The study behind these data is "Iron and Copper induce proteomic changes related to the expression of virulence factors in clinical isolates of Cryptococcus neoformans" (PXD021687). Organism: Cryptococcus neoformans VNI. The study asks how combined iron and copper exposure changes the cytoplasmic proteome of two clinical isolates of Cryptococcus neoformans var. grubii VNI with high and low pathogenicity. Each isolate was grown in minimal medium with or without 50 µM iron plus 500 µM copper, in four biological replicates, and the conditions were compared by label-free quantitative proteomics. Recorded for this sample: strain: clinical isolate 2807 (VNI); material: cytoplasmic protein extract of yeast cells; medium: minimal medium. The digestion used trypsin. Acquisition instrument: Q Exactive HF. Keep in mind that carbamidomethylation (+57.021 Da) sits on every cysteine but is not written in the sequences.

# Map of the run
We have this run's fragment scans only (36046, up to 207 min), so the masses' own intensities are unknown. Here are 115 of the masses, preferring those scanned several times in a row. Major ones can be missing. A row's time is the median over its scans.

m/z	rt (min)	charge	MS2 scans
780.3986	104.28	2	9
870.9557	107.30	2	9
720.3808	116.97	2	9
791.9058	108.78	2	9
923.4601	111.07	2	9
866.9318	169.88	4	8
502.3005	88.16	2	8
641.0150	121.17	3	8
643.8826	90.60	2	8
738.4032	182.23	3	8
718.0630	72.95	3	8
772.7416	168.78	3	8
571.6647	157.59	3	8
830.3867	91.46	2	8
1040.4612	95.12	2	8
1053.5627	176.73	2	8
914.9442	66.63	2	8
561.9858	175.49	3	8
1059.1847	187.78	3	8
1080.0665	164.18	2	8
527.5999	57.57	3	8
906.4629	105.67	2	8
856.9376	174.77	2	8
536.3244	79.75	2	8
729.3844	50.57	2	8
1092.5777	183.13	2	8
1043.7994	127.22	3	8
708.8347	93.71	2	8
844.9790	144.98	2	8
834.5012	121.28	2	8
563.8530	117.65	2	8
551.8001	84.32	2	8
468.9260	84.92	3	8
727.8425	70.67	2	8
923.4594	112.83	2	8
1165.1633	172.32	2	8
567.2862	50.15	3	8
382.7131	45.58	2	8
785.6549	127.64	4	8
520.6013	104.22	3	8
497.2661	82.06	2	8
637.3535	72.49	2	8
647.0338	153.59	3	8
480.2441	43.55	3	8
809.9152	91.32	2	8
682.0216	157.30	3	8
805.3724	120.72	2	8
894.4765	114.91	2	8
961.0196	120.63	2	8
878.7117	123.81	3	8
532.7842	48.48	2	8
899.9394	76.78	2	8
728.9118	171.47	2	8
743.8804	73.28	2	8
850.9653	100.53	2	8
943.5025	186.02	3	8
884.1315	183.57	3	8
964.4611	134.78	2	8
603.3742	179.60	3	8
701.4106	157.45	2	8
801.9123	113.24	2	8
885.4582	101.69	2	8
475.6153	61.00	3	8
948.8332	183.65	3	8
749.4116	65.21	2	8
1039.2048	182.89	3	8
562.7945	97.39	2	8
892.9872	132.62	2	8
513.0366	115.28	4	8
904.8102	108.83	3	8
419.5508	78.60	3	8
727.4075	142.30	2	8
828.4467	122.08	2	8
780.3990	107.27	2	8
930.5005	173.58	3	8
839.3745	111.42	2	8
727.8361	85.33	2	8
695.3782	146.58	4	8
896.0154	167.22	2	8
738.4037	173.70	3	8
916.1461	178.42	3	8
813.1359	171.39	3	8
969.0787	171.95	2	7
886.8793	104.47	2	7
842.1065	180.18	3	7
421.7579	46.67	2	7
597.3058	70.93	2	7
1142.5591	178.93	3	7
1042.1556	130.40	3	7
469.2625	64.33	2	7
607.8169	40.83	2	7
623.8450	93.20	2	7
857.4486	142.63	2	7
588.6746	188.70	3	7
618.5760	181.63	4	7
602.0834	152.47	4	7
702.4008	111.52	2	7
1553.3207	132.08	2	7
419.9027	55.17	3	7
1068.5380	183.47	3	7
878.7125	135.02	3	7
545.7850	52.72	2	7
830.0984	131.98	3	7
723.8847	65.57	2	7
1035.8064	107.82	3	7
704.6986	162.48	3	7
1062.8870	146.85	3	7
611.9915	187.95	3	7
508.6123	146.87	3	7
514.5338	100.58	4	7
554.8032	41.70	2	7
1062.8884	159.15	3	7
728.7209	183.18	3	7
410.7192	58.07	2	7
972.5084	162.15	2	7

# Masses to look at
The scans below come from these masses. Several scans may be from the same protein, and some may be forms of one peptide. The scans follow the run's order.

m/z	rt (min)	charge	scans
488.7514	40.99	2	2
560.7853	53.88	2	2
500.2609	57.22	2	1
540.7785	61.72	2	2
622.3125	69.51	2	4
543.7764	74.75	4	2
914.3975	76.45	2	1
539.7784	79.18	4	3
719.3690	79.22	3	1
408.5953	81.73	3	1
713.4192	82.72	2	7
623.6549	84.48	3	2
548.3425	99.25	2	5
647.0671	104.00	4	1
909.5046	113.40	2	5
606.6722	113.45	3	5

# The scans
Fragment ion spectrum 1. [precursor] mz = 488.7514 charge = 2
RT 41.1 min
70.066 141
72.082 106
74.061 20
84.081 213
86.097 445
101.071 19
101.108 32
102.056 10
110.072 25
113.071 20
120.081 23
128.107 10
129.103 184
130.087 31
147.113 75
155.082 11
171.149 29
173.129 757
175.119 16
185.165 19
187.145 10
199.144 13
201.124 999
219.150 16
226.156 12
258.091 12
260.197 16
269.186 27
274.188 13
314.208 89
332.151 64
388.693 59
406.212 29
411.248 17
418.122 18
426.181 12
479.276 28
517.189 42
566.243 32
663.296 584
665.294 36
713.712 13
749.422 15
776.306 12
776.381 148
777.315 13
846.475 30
Fragment assignments: 147.11: y1 +K, 406.21: y3 +CV, 566.24: y4 +C, 663.30: y5 +P, 332.15: y5^2, 776.38: y6 +I, 388.69: y6^2, 201.12: b2 +TV, 314.21: b3 +I, 129.10: y1-18, 130.09: y1-17, 74.06: a1, 173.13: a2, 258.09: int(PC), 418.12: int(PCC), 517.19: int(PCCV), 70.07: immonium P, 72.08: immonium V, 84.08: immonium K-17, 86.10: immonium L/I, 101.11: immonium K
Match: TVIPCCVK 0.99

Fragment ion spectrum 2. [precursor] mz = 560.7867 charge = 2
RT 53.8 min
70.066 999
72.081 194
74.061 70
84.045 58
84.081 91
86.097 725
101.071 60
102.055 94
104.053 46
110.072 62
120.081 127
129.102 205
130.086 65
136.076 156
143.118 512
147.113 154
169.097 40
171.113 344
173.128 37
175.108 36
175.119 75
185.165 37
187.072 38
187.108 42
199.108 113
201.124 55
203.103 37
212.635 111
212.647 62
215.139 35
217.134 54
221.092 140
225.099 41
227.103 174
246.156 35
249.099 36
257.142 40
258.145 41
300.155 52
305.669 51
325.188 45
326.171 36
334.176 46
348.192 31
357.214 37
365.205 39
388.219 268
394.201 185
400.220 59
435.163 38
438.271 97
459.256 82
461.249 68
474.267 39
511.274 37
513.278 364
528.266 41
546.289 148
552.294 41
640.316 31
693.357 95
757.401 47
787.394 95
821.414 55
Fragment assignments: 147.11: y1 +K, 388.22: y4 +PGS, 459.26: y5 +A, 546.29: y6 +S, 693.36: y7 +F, 821.41: y9 +GA, 171.11: b2 +GI, 300.16: b3 +E, 129.10: y1-18, 130.09: y1-17, 143.12: a2, 169.10: int(AP), 187.07: int(EG), 70.07: immonium P, 84.05: immonium E-18, 84.08: immonium K-17, 86.10: immonium L/I, 102.06: immonium E, 120.08: immonium F
Match: GIEGAFSAPGSK 0.99

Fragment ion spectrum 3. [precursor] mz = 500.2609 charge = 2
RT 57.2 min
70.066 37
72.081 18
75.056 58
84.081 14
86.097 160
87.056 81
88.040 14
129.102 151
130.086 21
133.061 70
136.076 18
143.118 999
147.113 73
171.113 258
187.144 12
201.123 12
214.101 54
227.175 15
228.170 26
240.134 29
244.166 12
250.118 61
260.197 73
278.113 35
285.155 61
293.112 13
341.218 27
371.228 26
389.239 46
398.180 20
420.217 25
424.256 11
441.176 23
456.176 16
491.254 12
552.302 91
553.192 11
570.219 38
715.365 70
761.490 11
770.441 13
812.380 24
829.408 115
Fragment assignments: 147.11: y1 +K, 260.20: y2 +I, 389.24: y3 +E, 552.30: y4 +Y, 715.37: y5 +Y, 829.41: y6 +N, 171.11: b2 +GI, 285.16: b3 +N, 129.10: y1-18, 130.09: y1-17, 371.23: y3-18, 812.38: y6-17, 143.12: a2, 491.25: prec-18^2, 250.12: int(NY-28), 278.11: int(NY), 293.11: int(YE), 441.18: int(NYY), 456.18: int(YYE), 570.22: int(NYYE), 84.08: immonium K-17, 86.10: immonium L/I, 87.06: immonium N, 136.08: immonium Y
Match: GINYYEIK 0.99

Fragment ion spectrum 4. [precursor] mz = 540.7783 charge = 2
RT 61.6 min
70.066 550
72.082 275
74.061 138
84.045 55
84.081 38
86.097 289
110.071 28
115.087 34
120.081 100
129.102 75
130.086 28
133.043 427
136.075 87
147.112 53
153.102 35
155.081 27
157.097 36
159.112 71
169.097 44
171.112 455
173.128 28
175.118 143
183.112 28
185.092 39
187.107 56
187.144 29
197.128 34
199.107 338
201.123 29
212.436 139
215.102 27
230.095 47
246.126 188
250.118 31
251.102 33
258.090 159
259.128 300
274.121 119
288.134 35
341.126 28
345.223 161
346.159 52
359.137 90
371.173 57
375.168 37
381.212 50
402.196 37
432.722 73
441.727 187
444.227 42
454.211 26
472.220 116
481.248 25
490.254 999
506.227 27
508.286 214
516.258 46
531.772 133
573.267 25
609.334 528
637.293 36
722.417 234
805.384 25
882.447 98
Fragment assignments: 175.12: y1 +R, 345.22: y3 +GL, 508.29: y4 +Y, 609.33: y5 +T, 722.42: y6 +L, 882.45: y7 +C, 441.73: y7^2, 490.25: y8^2 +P, 199.11: b2 +TP, 359.14: b3 +C, 472.22: b4 +L, 573.27: b5 +T, 432.72: y7-18^2, 481.25: y8-18^2, 341.13: b3-18, 454.21: b4-18, 74.06: a1, 171.11: a2, 444.23: a4, 531.77: prec-18^2, 230.10: int(PC-28), 246.13: int(CL-28), 258.09: int(PC), 274.12: int(CL), 371.17: int(PCL), 375.17: int(CLT), 70.07: immonium P, 86.10: immonium L/I, 133.04: immonium C(cam), 136.08: immonium Y
Match: TPCLTYGLR 0.99

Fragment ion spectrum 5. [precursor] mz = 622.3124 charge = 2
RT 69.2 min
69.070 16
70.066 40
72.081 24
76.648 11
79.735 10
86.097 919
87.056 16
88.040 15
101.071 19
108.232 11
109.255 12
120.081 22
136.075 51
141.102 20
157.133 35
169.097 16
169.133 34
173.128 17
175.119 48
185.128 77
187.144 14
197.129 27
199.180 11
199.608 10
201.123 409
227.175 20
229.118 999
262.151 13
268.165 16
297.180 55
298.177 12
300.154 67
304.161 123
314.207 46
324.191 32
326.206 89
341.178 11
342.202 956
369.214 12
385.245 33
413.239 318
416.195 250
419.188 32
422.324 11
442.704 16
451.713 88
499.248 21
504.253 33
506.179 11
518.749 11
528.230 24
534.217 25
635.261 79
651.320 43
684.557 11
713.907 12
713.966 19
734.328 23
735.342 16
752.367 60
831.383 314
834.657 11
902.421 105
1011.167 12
Fragment assignments: 175.12: y1 +R, 304.16: y2 +E, 419.19: y3 +D, 534.22: y4 +D, 635.26: y5 +T, 734.33: y6 +V, 831.38: y7 +P, 416.20: y7^2, 902.42: y8 +A, 451.71: y8^2, 229.12: b2 +DL, 342.20: b3 +I, 413.24: b4 +A, 442.70: y8-18^2, 499.25: y9-18^2, 324.19: b3-18, 88.04: a1, 201.12: a2, 314.21: a3, 385.25: a4, 141.10: int(AP-28), 157.13: int(IA-28), 169.10: int(AP), 169.13: int(PV-28), 185.13: int(IA), 197.13: int(PV), 199.18: int(LI-28), 227.18: int(LI), 268.17: int(APV), 298.18: int(PVT), 369.21: int(APVT), 528.23: int(PVTDD), 70.07: immonium P, 72.08: immonium V, 86.10: immonium L/I
Match: DLIAPVTDDER 0.99

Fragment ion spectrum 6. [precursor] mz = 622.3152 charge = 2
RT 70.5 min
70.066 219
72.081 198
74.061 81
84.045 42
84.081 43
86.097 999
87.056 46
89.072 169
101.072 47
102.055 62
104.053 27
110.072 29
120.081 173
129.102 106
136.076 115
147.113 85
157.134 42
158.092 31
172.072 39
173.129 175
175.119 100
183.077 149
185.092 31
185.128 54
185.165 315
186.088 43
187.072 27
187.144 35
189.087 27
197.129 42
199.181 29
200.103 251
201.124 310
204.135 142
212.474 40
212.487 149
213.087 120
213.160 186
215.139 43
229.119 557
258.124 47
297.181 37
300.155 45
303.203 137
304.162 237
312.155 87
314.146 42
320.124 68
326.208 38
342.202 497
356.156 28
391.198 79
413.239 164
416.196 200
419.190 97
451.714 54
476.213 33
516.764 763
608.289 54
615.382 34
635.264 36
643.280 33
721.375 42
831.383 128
The same precursor as scan 5. The peaks in common include scan 5's b4, y1, y2, y3, y5, y7, y7^2 and y8^2.
Fragment assignments: 175.12: y1 +R, 304.16: y2 +E, 419.19: y3 +D, 635.26: y5 +TD, 831.38: y7 +PV, 416.20: y7^2, 451.71: y8^2 +A, 229.12: b2 +DL, 342.20: b3 +I, 413.24: b4 +A, 158.09: y1-17, 201.12: a2, 157.13: int(IA-28), 185.13: int(IA), 197.13: int(PV), 70.07: immonium P, 72.08: immonium V, 74.06: immonium T, 84.05: immonium E-18, 86.10: immonium L/I, 102.06: immonium E
Match: DLIAPVTDDER 0.99

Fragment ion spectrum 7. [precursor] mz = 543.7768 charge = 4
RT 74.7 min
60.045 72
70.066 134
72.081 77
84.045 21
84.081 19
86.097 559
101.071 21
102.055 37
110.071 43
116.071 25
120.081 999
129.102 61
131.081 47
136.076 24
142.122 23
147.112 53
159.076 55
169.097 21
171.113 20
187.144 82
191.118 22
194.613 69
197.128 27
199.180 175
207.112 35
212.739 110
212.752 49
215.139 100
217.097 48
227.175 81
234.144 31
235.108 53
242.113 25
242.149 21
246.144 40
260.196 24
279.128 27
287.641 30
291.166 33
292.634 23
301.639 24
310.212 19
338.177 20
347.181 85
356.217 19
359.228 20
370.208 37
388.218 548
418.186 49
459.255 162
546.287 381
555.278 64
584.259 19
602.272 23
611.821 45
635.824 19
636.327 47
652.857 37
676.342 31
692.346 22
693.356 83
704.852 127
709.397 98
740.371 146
Against scan 2, this peptide measures about 1051.52 Da heavier. The peaks in common include that scan's y1, y4, y5, y6 and y7.
Fragment assignments: 147.11: y1 +K, 234.14: y2 +S, 291.17: y3 +G, 388.22: y4 +P, 194.61: y4^2, 459.26: y5 +A, 546.29: y6 +S, 693.36: y7 +F, 347.18: y7^2, 418.19: b3 +M(ox)RN, 602.27: b5 +PS, 301.64: b5^2, 555.28: b10^2, 611.82: b11^2 +I, 676.34: b12^2 +E, 704.85: b13^2 +G, 740.37: b14^2 +A, 129.10: y1-18, 370.21: y4-18, 338.18: y7-18^2, 584.26: b5-18, 292.63: b5-18^2, 131.08: int(SA-28), 159.08: int(SA), 169.10: int(AP), 171.11: int(GI), 207.11: int(FS-28), 217.10: int(FS-18), 235.11: int(FS), 242.11: int(PGS), 60.05: immonium S, 70.07: immonium P, 84.05: immonium E-18, 84.08: immonium K-17, 86.10: immonium L/I, 102.06: immonium E, 110.07: immonium H, 120.08: immonium F
Match: M(ox)RNPSLSLHGIEGAFSAPGSK 0.99

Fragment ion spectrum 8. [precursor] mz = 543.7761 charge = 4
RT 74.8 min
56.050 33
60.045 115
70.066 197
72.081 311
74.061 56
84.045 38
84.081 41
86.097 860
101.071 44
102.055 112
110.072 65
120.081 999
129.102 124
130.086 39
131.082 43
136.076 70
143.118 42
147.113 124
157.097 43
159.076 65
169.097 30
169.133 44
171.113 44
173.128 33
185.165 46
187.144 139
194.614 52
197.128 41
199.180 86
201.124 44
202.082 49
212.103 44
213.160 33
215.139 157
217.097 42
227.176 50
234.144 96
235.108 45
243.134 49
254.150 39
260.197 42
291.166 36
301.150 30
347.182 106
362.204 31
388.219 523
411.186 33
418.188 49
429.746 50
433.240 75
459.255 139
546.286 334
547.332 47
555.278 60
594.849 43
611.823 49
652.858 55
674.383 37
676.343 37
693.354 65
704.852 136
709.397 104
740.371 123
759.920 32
Same precursor as scan 7 and at about the same time. Recurring here: scan 7's y2, y3, y4, y4^2, y5, y6, y7 and y7^2.
Fragment assignments: 147.11: y1 +K, 74.06: y1^2, 234.14: y2 +S, 291.17: y3 +G, 388.22: y4 +P, 194.61: y4^2, 459.26: y5 +A, 546.29: y6 +S, 693.35: y7 +F, 347.18: y7^2, 418.19: b3 +M(ox)RN, 555.28: b10^2, 611.82: b11^2 +I, 676.34: b12^2 +E, 704.85: b13^2 +G, 740.37: b14^2 +A, 129.10: y1-18, 130.09: y1-17, 131.08: int(SA-28), 143.12: int(GI-28), 159.08: int(SA), 169.10: int(AP), 171.11: int(GI), 173.13: int(SL-28), 201.12: int(SL), 212.10: int(NP), 215.14: int(IE-28), 217.10: int(FS-18), 235.11: int(FS), 243.13: int(IE), 60.05: immonium S, 70.07: immonium P, 84.05: immonium E-18, 84.08: immonium K-17, 86.10: immonium L/I, 102.06: immonium E, 110.07: immonium H, 120.08: immonium F
Match: M(ox)RNPSLSLHGIEGAFSAPGSK 0.99

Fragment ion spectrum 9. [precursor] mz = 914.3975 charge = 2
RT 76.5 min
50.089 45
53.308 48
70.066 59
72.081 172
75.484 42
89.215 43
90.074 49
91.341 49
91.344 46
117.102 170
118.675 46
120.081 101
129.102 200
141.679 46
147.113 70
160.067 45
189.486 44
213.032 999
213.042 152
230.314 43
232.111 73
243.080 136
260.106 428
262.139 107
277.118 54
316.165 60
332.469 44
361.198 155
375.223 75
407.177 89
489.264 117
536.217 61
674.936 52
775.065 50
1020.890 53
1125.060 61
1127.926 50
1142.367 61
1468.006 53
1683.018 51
Fragment assignments: 147.11: y1 +K, 262.14: y2 +D, 375.22: y3 +L, 489.26: y4 +N, 260.11: b2 +VC, 407.18: b3 +F, 536.22: b4 +E, 129.10: y1-18, 232.11: a2, 72.08: immonium V, 120.08: immonium F
Match: VCFEGMEENGSVNLDK 0.90

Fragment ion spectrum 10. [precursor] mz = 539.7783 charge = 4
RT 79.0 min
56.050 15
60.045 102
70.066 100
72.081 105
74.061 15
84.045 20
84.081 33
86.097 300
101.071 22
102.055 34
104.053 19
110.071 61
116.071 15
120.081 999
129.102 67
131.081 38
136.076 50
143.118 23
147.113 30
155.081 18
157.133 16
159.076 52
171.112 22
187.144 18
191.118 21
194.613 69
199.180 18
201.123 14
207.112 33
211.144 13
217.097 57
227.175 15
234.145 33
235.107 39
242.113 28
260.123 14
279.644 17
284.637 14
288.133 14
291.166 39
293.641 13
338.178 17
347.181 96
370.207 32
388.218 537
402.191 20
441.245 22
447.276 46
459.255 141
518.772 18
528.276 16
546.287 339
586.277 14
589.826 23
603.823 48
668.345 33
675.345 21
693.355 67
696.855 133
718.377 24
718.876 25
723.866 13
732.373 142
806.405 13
Against scan 8, this peptide measures about 15.99 Da lighter. Shared peaks include scan 8's y2, y3, y4, y4^2, y5, y6, y7 and y7^2. Moved by the same mass, divided by the ion's charge: scan 8's b3 to 402.19, b11^2 to 603.82, b12^2 to 668.35, b13^2 to 696.86, b14^2 to 732.37.
Fragment assignments: 147.11: y1 +K, 74.06: y1^2, 234.15: y2 +S, 291.17: y3 +G, 388.22: y4 +P, 194.61: y4^2, 459.26: y5 +A, 546.29: y6 +S, 693.36: y7 +F, 347.18: y7^2, 402.19: b3 +MRN, 586.28: b5 +PS, 293.64: b5^2, 518.77: b9^2, 603.82: b11^2 +GI, 668.35: b12^2 +E, 696.86: b13^2 +G, 732.37: b14^2 +A, 129.10: y1-18, 370.21: y4-18, 441.25: y5-18, 528.28: y6-18, 675.35: y7-18, 338.18: y7-18^2, 284.64: b5-18^2, 723.87: b14-17^2, 131.08: int(SA-28), 143.12: int(GI-28), 155.08: int(PG), 159.08: int(SA), 171.11: int(GI), 201.12: int(SL), 207.11: int(FS-28), 217.10: int(FS-18), 235.11: int(FS), 242.11: int(PGS), 60.05: immonium S, 70.07: immonium P, 84.05: immonium E-18, 84.08: immonium K-17, 86.10: immonium L/I, 102.06: immonium E, 104.05: immonium M, 110.07: immonium H, 120.08: immonium F
Match: MRNPSLSLHGIEGAFSAPGSK 0.99

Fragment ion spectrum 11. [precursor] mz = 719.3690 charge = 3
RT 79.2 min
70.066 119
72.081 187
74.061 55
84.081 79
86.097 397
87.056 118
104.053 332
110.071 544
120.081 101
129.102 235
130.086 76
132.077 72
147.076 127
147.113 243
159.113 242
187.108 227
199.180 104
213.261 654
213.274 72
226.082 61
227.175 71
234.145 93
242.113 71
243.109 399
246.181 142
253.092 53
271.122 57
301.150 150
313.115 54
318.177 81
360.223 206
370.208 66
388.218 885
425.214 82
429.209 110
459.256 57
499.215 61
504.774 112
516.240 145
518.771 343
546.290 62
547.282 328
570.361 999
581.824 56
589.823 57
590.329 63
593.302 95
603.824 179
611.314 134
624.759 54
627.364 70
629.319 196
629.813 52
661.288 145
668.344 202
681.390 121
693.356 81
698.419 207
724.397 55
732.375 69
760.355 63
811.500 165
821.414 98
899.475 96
The same neutral mass as scan 10, at another charge and at about the same time. Shared peaks include scan 10's b14^2, y1, y1^2, y2, y4, y5, y6 and y7.
Fragment assignments: 147.11: y1 +K, 74.06: y1^2, 234.15: y2 +S, 388.22: y4 +PG, 459.26: y5 +A, 546.29: y6 +S, 693.36: y7 +F, 821.41: y9 +GA, 629.32: y13^2, 899.48: b8, 518.77: b9^2 +H, 547.28: b10^2 +G, 603.82: b11^2 +I, 668.34: b12^2 +E, 732.38: b14^2 +GA, 129.10: y1-18, 130.09: y1-17, 370.21: y4-18, 271.12: b2-17, 242.11: int(PGS), 70.07: immonium P, 84.08: immonium K-17, 86.10: immonium L/I, 87.06: immonium N, 104.05: immonium M, 110.07: immonium H, 120.08: immonium F
Match: MRNPSLSLHGIEGAFSAPGSK 0.99

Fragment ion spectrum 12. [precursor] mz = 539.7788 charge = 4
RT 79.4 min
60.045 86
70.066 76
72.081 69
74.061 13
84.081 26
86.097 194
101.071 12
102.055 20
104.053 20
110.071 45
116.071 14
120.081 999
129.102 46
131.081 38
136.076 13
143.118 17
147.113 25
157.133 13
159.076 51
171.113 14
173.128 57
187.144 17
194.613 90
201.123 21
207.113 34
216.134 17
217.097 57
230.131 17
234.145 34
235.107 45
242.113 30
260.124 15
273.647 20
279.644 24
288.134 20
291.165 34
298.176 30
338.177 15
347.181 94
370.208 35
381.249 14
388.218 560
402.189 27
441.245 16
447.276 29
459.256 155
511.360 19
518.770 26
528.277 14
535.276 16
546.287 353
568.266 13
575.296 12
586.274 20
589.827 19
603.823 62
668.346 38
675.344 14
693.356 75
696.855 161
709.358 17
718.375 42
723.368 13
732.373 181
Same neutral mass as scan 11, at another charge and at about the same time. Recurring here: that scan's b14^2, y1, y1^2, y2, y4, y5, y6 and y7.
Fragment assignments: 147.11: y1 +K, 74.06: y1^2, 234.15: y2 +S, 291.17: y3 +G, 388.22: y4 +P, 194.61: y4^2, 459.26: y5 +A, 230.13: y5^2, 546.29: y6 +S, 273.65: y6^2, 693.36: y7 +F, 347.18: y7^2, 402.19: b3 +MRN, 586.27: b5 +PS, 518.77: b9^2, 603.82: b11^2 +GI, 668.35: b12^2 +E, 696.86: b13^2 +G, 732.37: b14^2 +A, 129.10: y1-18, 216.13: y2-18, 370.21: y4-18, 441.25: y5-18, 528.28: y6-18, 675.34: y7-18, 338.18: y7-18^2, 568.27: b5-18, 723.37: b14-18^2, 535.28: prec-18^4, 131.08: int(SA-28), 143.12: int(GI-28), 159.08: int(SA), 171.11: int(GI), 173.13: int(SL-28), 201.12: int(SL), 207.11: int(FS-28), 217.10: int(FS-18), 235.11: int(FS), 242.11: int(PGS), 298.18: int(PSL), 60.05: immonium S, 70.07: immonium P, 84.08: immonium K-17, 86.10: immonium L/I, 102.06: immonium E, 104.05: immonium M, 110.07: immonium H, 120.08: immonium F
Match: MRNPSLSLHGIEGAFSAPGSK 0.99

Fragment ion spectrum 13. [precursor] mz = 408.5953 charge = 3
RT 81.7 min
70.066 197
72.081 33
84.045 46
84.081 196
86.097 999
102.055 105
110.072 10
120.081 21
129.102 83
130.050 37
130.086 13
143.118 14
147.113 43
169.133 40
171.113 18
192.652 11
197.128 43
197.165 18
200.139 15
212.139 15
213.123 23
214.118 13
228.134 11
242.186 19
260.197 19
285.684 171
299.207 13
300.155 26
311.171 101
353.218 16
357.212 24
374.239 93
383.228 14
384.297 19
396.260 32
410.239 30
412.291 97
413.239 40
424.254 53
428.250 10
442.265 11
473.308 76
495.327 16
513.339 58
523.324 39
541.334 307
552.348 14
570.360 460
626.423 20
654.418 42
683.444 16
Fragment assignments: 147.11: y1 +K, 260.20: y2 +L, 374.24: y3 +N, 473.31: y4 +V, 570.36: y5 +P, 285.68: y5^2, 683.44: y6 +L, 242.19: b2 +KL, 299.21: b3 +G, 412.29: b4 +I, 541.33: b5 +E, 654.42: b6 +L, 129.10: y1-18, 130.09: y1-17, 357.21: y3-17, 523.32: b5-18, 384.30: a4, 513.34: a5, 626.42: a6, 143.12: int(LG-28), 169.13: int(PV-28), 171.11: int(LG), 197.13: int(PV), 200.14: int(NL-28), 214.12: int(VN), 228.13: int(NL), 300.16: int(GIE), 311.17: int(PVN), 413.24: int(LGIE), 424.25: int(LPVN), 70.07: immonium P, 72.08: immonium V, 84.05: immonium E-18, 84.08: immonium K-17, 86.10: immonium L/I, 102.06: immonium E
Match: KLGIELPVNLK 0.99

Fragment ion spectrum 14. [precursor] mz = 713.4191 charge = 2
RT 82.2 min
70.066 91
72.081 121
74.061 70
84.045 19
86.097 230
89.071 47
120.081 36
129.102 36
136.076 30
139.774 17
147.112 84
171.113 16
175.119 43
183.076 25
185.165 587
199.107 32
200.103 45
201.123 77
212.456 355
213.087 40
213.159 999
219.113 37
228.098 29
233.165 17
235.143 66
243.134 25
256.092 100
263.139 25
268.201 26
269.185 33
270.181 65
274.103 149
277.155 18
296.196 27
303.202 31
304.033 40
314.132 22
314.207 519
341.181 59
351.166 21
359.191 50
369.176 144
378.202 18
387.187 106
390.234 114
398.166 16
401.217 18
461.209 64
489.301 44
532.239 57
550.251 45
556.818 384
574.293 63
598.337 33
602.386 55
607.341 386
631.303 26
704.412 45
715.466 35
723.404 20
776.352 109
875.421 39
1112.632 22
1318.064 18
Fragment assignments: 147.11: y1 +K, 303.20: y3 +GV, 390.23: y4 +S, 489.30: y5 +V, 602.39: y6 +L, 715.47: y7 +I, 1112.63: y11, 556.82: y11^2, 607.34: y12^2 +T, 213.16: b2 +LV, 314.21: b3 +T, 129.10: y1-18, 598.34: y12-18^2, 296.20: b3-18, 185.17: a2, 704.41: prec-18^2, 171.11: int(TP-28), 199.11: int(TP), 201.12: int(VT), 213.09: int(PD), 314.13: int(TPD), 398.17: int(PDGQ), 70.07: immonium P, 72.08: immonium V, 74.06: immonium T, 84.05: immonium Q-17, 86.10: immonium L/I
Match: LVTPDGQILVSGVK 0.99

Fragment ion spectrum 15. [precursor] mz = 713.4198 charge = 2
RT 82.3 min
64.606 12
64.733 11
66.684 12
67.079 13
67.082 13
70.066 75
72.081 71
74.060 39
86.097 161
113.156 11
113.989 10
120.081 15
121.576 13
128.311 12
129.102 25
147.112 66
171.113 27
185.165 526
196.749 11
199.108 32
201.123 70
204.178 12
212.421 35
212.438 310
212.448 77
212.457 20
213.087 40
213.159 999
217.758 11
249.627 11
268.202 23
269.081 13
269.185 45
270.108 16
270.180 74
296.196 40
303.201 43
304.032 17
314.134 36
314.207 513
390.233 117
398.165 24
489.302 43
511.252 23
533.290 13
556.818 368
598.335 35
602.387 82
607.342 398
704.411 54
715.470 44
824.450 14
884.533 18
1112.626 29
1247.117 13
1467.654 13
Same precursor as scan 14 and at about the same time. Shared peaks include scan 14's y3, y4, y5, y6, y7, y11, y11^2 and y12^2.
Fragment assignments: 147.11: y1 +K, 303.20: y3 +GV, 390.23: y4 +S, 489.30: y5 +V, 602.39: y6 +L, 715.47: y7 +I, 1112.63: y11, 556.82: y11^2, 607.34: y12^2 +T, 213.16: b2 +LV, 314.21: b3 +T, 824.45: b8, 129.10: y1-18, 598.34: y12-18^2, 296.20: b3-18, 185.17: a2, 704.41: prec-18^2, 171.11: int(TP-28), 199.11: int(TP), 201.12: int(VT), 213.09: int(PD), 270.11: int(PDG), 314.13: int(TPD), 398.17: int(PDGQ), 511.25: int(PDGQI), 70.07: immonium P, 72.08: immonium V, 74.06: immonium T, 86.10: immonium L/I
Match: LVTPDGQILVSGVK 0.99

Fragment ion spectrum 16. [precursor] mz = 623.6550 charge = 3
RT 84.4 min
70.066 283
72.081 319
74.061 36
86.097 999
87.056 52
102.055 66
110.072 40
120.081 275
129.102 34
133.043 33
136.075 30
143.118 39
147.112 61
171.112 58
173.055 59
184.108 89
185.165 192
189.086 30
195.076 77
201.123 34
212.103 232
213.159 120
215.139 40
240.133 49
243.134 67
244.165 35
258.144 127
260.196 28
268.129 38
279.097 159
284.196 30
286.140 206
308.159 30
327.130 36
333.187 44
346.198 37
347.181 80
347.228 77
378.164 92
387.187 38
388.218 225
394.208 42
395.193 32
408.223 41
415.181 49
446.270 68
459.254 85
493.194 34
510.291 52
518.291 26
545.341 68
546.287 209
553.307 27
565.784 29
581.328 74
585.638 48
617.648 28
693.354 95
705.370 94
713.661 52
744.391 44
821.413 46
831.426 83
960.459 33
Against scan 10, the neutral mass is about 287.14 Da lighter. The peaks in common include scan 10's y1, y1^2, y4, y5, y6, y7 and y7^2.
Fragment assignments: 147.11: y1 +K, 74.06: y1^2, 388.22: y4 +PGS, 459.25: y5 +A, 546.29: y6 +S, 693.35: y7 +F, 347.18: y7^2, 821.41: y9 +GA, 585.64: y18^3, 212.10: b2 +NP, 129.10: y1-18, 195.08: b2-17, 394.21: b4-18, 395.19: b4-17, 87.06: a1, 184.11: a2, 617.65: prec-18^3, 143.12: int(GI-28), 171.11: int(GI), 201.12: int(SL), 215.14: int(IE-28), 243.13: int(IE), 70.07: immonium P, 86.10: immonium L/I, 102.06: immonium E, 110.07: immonium H, 120.08: immonium F
Match: NPSLSLHGIEGAFSAPGSK 0.90

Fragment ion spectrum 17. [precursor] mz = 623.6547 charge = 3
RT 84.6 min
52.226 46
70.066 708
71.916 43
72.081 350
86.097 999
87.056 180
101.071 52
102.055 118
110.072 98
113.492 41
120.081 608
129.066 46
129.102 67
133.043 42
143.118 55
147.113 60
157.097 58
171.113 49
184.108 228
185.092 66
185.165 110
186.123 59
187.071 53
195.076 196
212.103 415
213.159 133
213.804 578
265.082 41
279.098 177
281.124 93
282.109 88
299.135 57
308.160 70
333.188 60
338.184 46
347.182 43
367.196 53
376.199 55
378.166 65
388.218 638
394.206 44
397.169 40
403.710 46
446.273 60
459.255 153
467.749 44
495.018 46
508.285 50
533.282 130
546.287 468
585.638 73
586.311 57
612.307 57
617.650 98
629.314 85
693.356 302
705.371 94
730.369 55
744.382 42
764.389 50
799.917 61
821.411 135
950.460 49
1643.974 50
Same precursor as scan 16 and at about the same time. The peaks in common include that scan's y1, y4, y5, y6, y7, y7^2, y9 and y18^3.
Fragment assignments: 147.11: y1 +K, 388.22: y4 +PGS, 459.26: y5 +A, 546.29: y6 +S, 693.36: y7 +F, 347.18: y7^2, 764.39: y8 +A, 821.41: y9 +G, 950.46: y10 +E, 629.31: y13^2 +HGI, 585.64: y18^3, 212.10: b2 +NP, 299.14: b3 +S, 403.71: b8^2, 129.10: y1-18, 195.08: b2-17, 281.12: b3-18, 282.11: b3-17, 394.21: b4-18, 87.06: a1, 184.11: a2, 617.65: prec-18^3, 101.07: int(GA-28), 129.07: int(GA), 143.12: int(GI-28), 157.10: int(PS-28), 171.11: int(GI), 185.09: int(PS), 187.07: int(EG), 338.18: int(SLH), 70.07: immonium P, 86.10: immonium L/I, 102.06: immonium E, 110.07: immonium H, 120.08: immonium F
Match: NPSLSLHGIEGAFSAPGSK 0.99

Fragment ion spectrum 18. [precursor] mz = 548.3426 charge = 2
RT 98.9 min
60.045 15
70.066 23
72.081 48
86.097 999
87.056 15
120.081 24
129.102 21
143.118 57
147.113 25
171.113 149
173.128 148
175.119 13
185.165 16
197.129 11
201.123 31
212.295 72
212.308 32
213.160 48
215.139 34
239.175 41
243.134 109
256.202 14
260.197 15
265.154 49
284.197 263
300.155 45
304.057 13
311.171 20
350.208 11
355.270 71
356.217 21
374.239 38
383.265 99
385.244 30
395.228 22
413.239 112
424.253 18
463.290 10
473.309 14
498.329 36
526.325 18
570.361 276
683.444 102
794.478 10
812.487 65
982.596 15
Against scan 13, this peptide measures about 128.09 Da lighter. Recurring here: scan 13's y1, y2, y3, y4, y5 and y6. Moved by the same mass: that scan's b3 to 171.11 (b2 here), b4 to 284.20 (b3 here), b5 to 413.24 (b4 here), b6 to 526.33 (b5 here).
Fragment assignments: 147.11: y1 +K, 260.20: y2 +L, 374.24: y3 +N, 473.31: y4 +V, 570.36: y5 +P, 683.44: y6 +L, 812.49: y7 +E, 463.29: y8^2 +I, 982.60: y9 +G, 171.11: b2 +LG, 284.20: b3 +I, 413.24: b4 +E, 526.33: b5 +L, 129.10: y1-18, 794.48: y7-18, 395.23: b4-18, 143.12: a2, 256.20: a3, 385.24: a4, 498.33: a5, 197.13: int(PV), 215.14: int(IE-28), 243.13: int(IE), 300.16: int(GIE), 311.17: int(PVN), 356.22: int(IEL), 424.25: int(LPVN), 70.07: immonium P, 72.08: immonium V, 86.10: immonium L/I, 87.06: immonium N
Match: LGIELPVNLK 0.99

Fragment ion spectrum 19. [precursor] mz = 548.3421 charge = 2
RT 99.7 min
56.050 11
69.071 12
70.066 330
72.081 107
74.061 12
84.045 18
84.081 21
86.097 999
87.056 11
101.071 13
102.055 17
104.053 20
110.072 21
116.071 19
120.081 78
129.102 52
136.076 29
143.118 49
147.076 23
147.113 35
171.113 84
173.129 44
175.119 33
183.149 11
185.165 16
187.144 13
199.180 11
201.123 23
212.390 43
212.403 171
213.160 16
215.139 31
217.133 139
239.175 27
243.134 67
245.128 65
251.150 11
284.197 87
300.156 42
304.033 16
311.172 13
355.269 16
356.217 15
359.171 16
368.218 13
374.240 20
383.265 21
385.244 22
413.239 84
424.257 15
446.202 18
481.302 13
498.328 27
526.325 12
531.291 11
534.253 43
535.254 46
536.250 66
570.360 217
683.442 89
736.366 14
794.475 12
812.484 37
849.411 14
Same precursor as scan 18. Recurring here: that scan's b3, b4, b5, y1, y3, y5, y6 and y7.
Fragment assignments: 147.11: y1 +K, 374.24: y3 +NL, 570.36: y5 +PV, 683.44: y6 +L, 812.48: y7 +E, 171.11: b2 +LG, 284.20: b3 +I, 413.24: b4 +E, 526.33: b5 +L, 129.10: y1-18, 794.48: y7-18, 143.12: a2, 385.24: a4, 498.33: a5, 215.14: int(IE-28), 243.13: int(IE), 300.16: int(GIE), 311.17: int(PVN), 356.22: int(IEL), 424.26: int(LPVN), 70.07: immonium P, 72.08: immonium V, 84.05: immonium E-18, 84.08: immonium K-17, 86.10: immonium L/I, 87.06: immonium N, 102.06: immonium E
Match: LGIELPVNLK 0.99

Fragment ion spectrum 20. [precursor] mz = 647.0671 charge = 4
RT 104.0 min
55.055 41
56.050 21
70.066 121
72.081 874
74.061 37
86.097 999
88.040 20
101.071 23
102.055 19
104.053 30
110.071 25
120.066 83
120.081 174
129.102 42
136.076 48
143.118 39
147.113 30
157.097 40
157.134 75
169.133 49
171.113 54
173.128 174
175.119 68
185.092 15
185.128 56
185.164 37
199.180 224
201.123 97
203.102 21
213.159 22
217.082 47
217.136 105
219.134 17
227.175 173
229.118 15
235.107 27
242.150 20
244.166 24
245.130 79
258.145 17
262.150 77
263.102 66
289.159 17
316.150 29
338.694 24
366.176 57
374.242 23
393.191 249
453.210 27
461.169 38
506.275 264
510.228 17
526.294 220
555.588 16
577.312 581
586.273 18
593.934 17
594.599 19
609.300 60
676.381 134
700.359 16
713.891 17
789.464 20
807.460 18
Fragment assignments: 175.12: y1 +R, 262.15: y2 +S, 393.19: y3 +M, 506.28: y4 +L, 577.31: y5 +A, 289.16: y5^2, 676.38: y6 +V, 338.69: y6^2, 789.46: y7 +L, 229.12: b2 +DL, 366.18: b3 +H, 453.21: b4 +S, 510.23: b5 +G, 609.30: b6 +V, 245.13: y4-17^2, 88.04: a1, 201.12: a2, 129.10: int(GV-28), 143.12: int(VA-28), 157.10: int(GV), 157.13: int(AL-28), 171.11: int(VA), 185.13: int(AL), 185.16: int(LV-28), 213.16: int(LV), 217.08: int(TD), 258.15: int(GTV), 461.17: int(PM(ox)TD), 70.07: immonium P, 72.08: immonium V, 74.06: immonium T, 86.10: immonium L/I, 102.06: immonium E, 104.05: immonium M, 110.07: immonium H, 120.08: immonium F
Match: DLHSGVFGGTVHEPM(ox)TDLVALMSR 0.99

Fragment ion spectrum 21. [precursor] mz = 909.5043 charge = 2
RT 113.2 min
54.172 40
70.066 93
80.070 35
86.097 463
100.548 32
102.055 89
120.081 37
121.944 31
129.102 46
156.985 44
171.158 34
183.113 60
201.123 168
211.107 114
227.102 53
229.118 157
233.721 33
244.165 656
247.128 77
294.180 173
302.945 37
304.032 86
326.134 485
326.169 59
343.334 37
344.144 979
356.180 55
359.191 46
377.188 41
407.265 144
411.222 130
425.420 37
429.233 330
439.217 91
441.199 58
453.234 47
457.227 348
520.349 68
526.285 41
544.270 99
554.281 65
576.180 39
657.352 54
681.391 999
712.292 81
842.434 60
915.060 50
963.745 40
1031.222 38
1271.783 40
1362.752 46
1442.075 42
Fragment assignments: 244.17: y2 +PK, 359.19: y3 +D, 544.27: y5 +GQ, 657.35: y6 +I, 842.43: y8 +GQ, 681.39: y13^2, 229.12: b2 +EV, 344.14: b3 +D, 457.23: b4 +L, 554.28: b5 +P, 129.10: y1-18, 211.11: b2-18, 326.13: b3-18, 439.22: b4-18, 102.06: a1, 201.12: a2, 429.23: a4, 526.29: a5, 294.18: int(PPV), 326.17: int(DLP), 407.27: int(LPPV), 520.35: int(PPVII), 70.07: immonium P, 86.10: immonium L/I
Match: EVDLPPVIIGQIGQDPK 0.99

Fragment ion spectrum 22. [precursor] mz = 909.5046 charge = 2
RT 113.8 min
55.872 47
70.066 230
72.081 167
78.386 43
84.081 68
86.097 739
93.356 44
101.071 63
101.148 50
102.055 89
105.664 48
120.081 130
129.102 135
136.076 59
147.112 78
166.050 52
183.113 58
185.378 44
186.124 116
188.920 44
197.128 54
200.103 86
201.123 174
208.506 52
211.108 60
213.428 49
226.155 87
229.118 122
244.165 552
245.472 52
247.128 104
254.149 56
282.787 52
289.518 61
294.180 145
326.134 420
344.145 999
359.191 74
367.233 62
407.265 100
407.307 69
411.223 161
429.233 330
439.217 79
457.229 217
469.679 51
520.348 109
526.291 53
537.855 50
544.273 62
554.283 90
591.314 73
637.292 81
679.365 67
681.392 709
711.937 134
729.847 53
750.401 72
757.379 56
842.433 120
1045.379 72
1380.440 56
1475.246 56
Same precursor as scan 21. Recurring here: that scan's b3, b4, b5, y2, y3, y5, y8 and y13^2.
Fragment assignments: 147.11: y1 +K, 244.17: y2 +P, 359.19: y3 +D, 544.27: y5 +GQ, 842.43: y8 +GQI, 681.39: y13^2, 229.12: b2 +EV, 344.15: b3 +D, 457.23: b4 +L, 554.28: b5 +P, 750.40: b7 +PV, 129.10: y1-18, 226.16: y2-18, 526.29: y10-17^2, 211.11: b2-18, 326.13: b3-18, 439.22: b4-18, 102.06: a1, 201.12: a2, 429.23: a4, 197.13: int(PV), 294.18: int(PPV), 407.27: int(LPPV), 520.35: int(PPVII), 70.07: immonium P, 72.08: immonium V, 84.08: immonium K-17, 86.10: immonium L/I, 101.07: immonium Q
Match: EVDLPPVIIGQIGQDPK 0.99

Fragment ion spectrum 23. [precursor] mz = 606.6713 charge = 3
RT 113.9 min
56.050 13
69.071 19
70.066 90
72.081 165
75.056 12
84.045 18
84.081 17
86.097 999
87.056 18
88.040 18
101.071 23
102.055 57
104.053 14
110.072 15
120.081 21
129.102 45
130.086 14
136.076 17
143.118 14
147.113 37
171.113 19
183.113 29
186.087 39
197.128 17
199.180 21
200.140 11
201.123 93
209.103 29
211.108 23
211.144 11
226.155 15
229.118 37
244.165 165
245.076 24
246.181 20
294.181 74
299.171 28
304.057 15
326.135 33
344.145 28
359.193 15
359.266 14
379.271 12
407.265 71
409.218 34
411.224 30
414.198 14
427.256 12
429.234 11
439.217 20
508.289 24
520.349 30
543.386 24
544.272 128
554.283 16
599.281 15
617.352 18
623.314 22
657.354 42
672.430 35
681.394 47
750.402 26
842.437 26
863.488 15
The same neutral mass as scan 21, in a different charge state. Recurring here: that scan's b3, b5, y2, y3, y5, y6, y8 and y13^2.
Fragment assignments: 147.11: y1 +K, 244.17: y2 +P, 359.19: y3 +D, 544.27: y5 +GQ, 657.35: y6 +I, 842.44: y8 +GQ, 681.39: y13^2, 229.12: b2 +EV, 344.15: b3 +D, 554.28: b5 +LP, 750.40: b7 +PV, 863.49: b8 +I, 129.10: y1-18, 130.09: y1-17, 226.16: y2-18, 211.11: b2-18, 326.14: b3-18, 439.22: b4-18, 102.06: a1, 201.12: a2, 143.12: int(IG-28), 171.11: int(IG), 186.09: int(GQ), 197.13: int(PV), 211.14: int(LP), 294.18: int(PPV), 299.17: int(IGQ), 407.27: int(LPPV), 414.20: int(IGQD), 520.35: int(PPVII), 70.07: immonium P, 72.08: immonium V, 84.05: immonium E-18, 84.08: immonium K-17, 86.10: immonium L/I, 88.04: immonium D, 101.07: immonium Q
Match: EVDLPPVIIGQIGQDPK 0.99

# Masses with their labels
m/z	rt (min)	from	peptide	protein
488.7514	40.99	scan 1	TVIPCCVK	Glutamate carboxypeptidase (J9VDE9)
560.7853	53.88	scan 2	GIEGAFSAPGSK	Glutamate carboxypeptidase (J9VDE9)
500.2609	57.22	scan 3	GINYYEIK	Glutamate carboxypeptidase (J9VDE9)
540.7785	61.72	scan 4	TPCLTYGLR	Glutamate carboxypeptidase (J9VDE9)
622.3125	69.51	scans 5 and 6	DLIAPVTDDER	Glutamate carboxypeptidase (J9VDE9)
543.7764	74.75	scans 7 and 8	M(ox)RNPSLSLHGIEGAFSAPGSK	Glutamate carboxypeptidase (J9VDE9)
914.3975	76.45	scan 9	VCFEGMEENGSVNLDK	Glutamate carboxypeptidase (J9VDE9)
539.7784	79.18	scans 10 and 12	MRNPSLSLHGIEGAFSAPGSK	Glutamate carboxypeptidase (J9VDE9)
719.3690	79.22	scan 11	MRNPSLSLHGIEGAFSAPGSK	Glutamate carboxypeptidase (J9VDE9)
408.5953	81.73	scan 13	KLGIELPVNLK	Glutamate carboxypeptidase (J9VDE9)
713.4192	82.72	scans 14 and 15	LVTPDGQILVSGVK	Glutamate carboxypeptidase (J9VDE9)
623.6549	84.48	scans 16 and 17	NPSLSLHGIEGAFSAPGSK	Glutamate carboxypeptidase (J9VDE9)
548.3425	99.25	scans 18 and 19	LGIELPVNLK	Glutamate carboxypeptidase (J9VDE9)
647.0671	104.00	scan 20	DLHSGVFGGTVHEPM(ox)TDLVALMSR	Glutamate carboxypeptidase (J9VDE9)
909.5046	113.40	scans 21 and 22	EVDLPPVIIGQIGQDPK	Glutamate carboxypeptidase (J9VDE9)
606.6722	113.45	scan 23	EVDLPPVIIGQIGQDPK	Glutamate carboxypeptidase (J9VDE9)

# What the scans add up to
- Scans 1, 2, 3, 4, 5, 6, 7, 8, 9, 10, 11, 12, 13, 14, 15, 16, 17, 18, 19, 20, 21, 22 and 23: 13 peptides of Glutamate carboxypeptidase (CNAG_00176, J9VDE9). These scans cover residues 72-88, 150-176, 204-220, 227-275 and 310-338 of its 476 residues.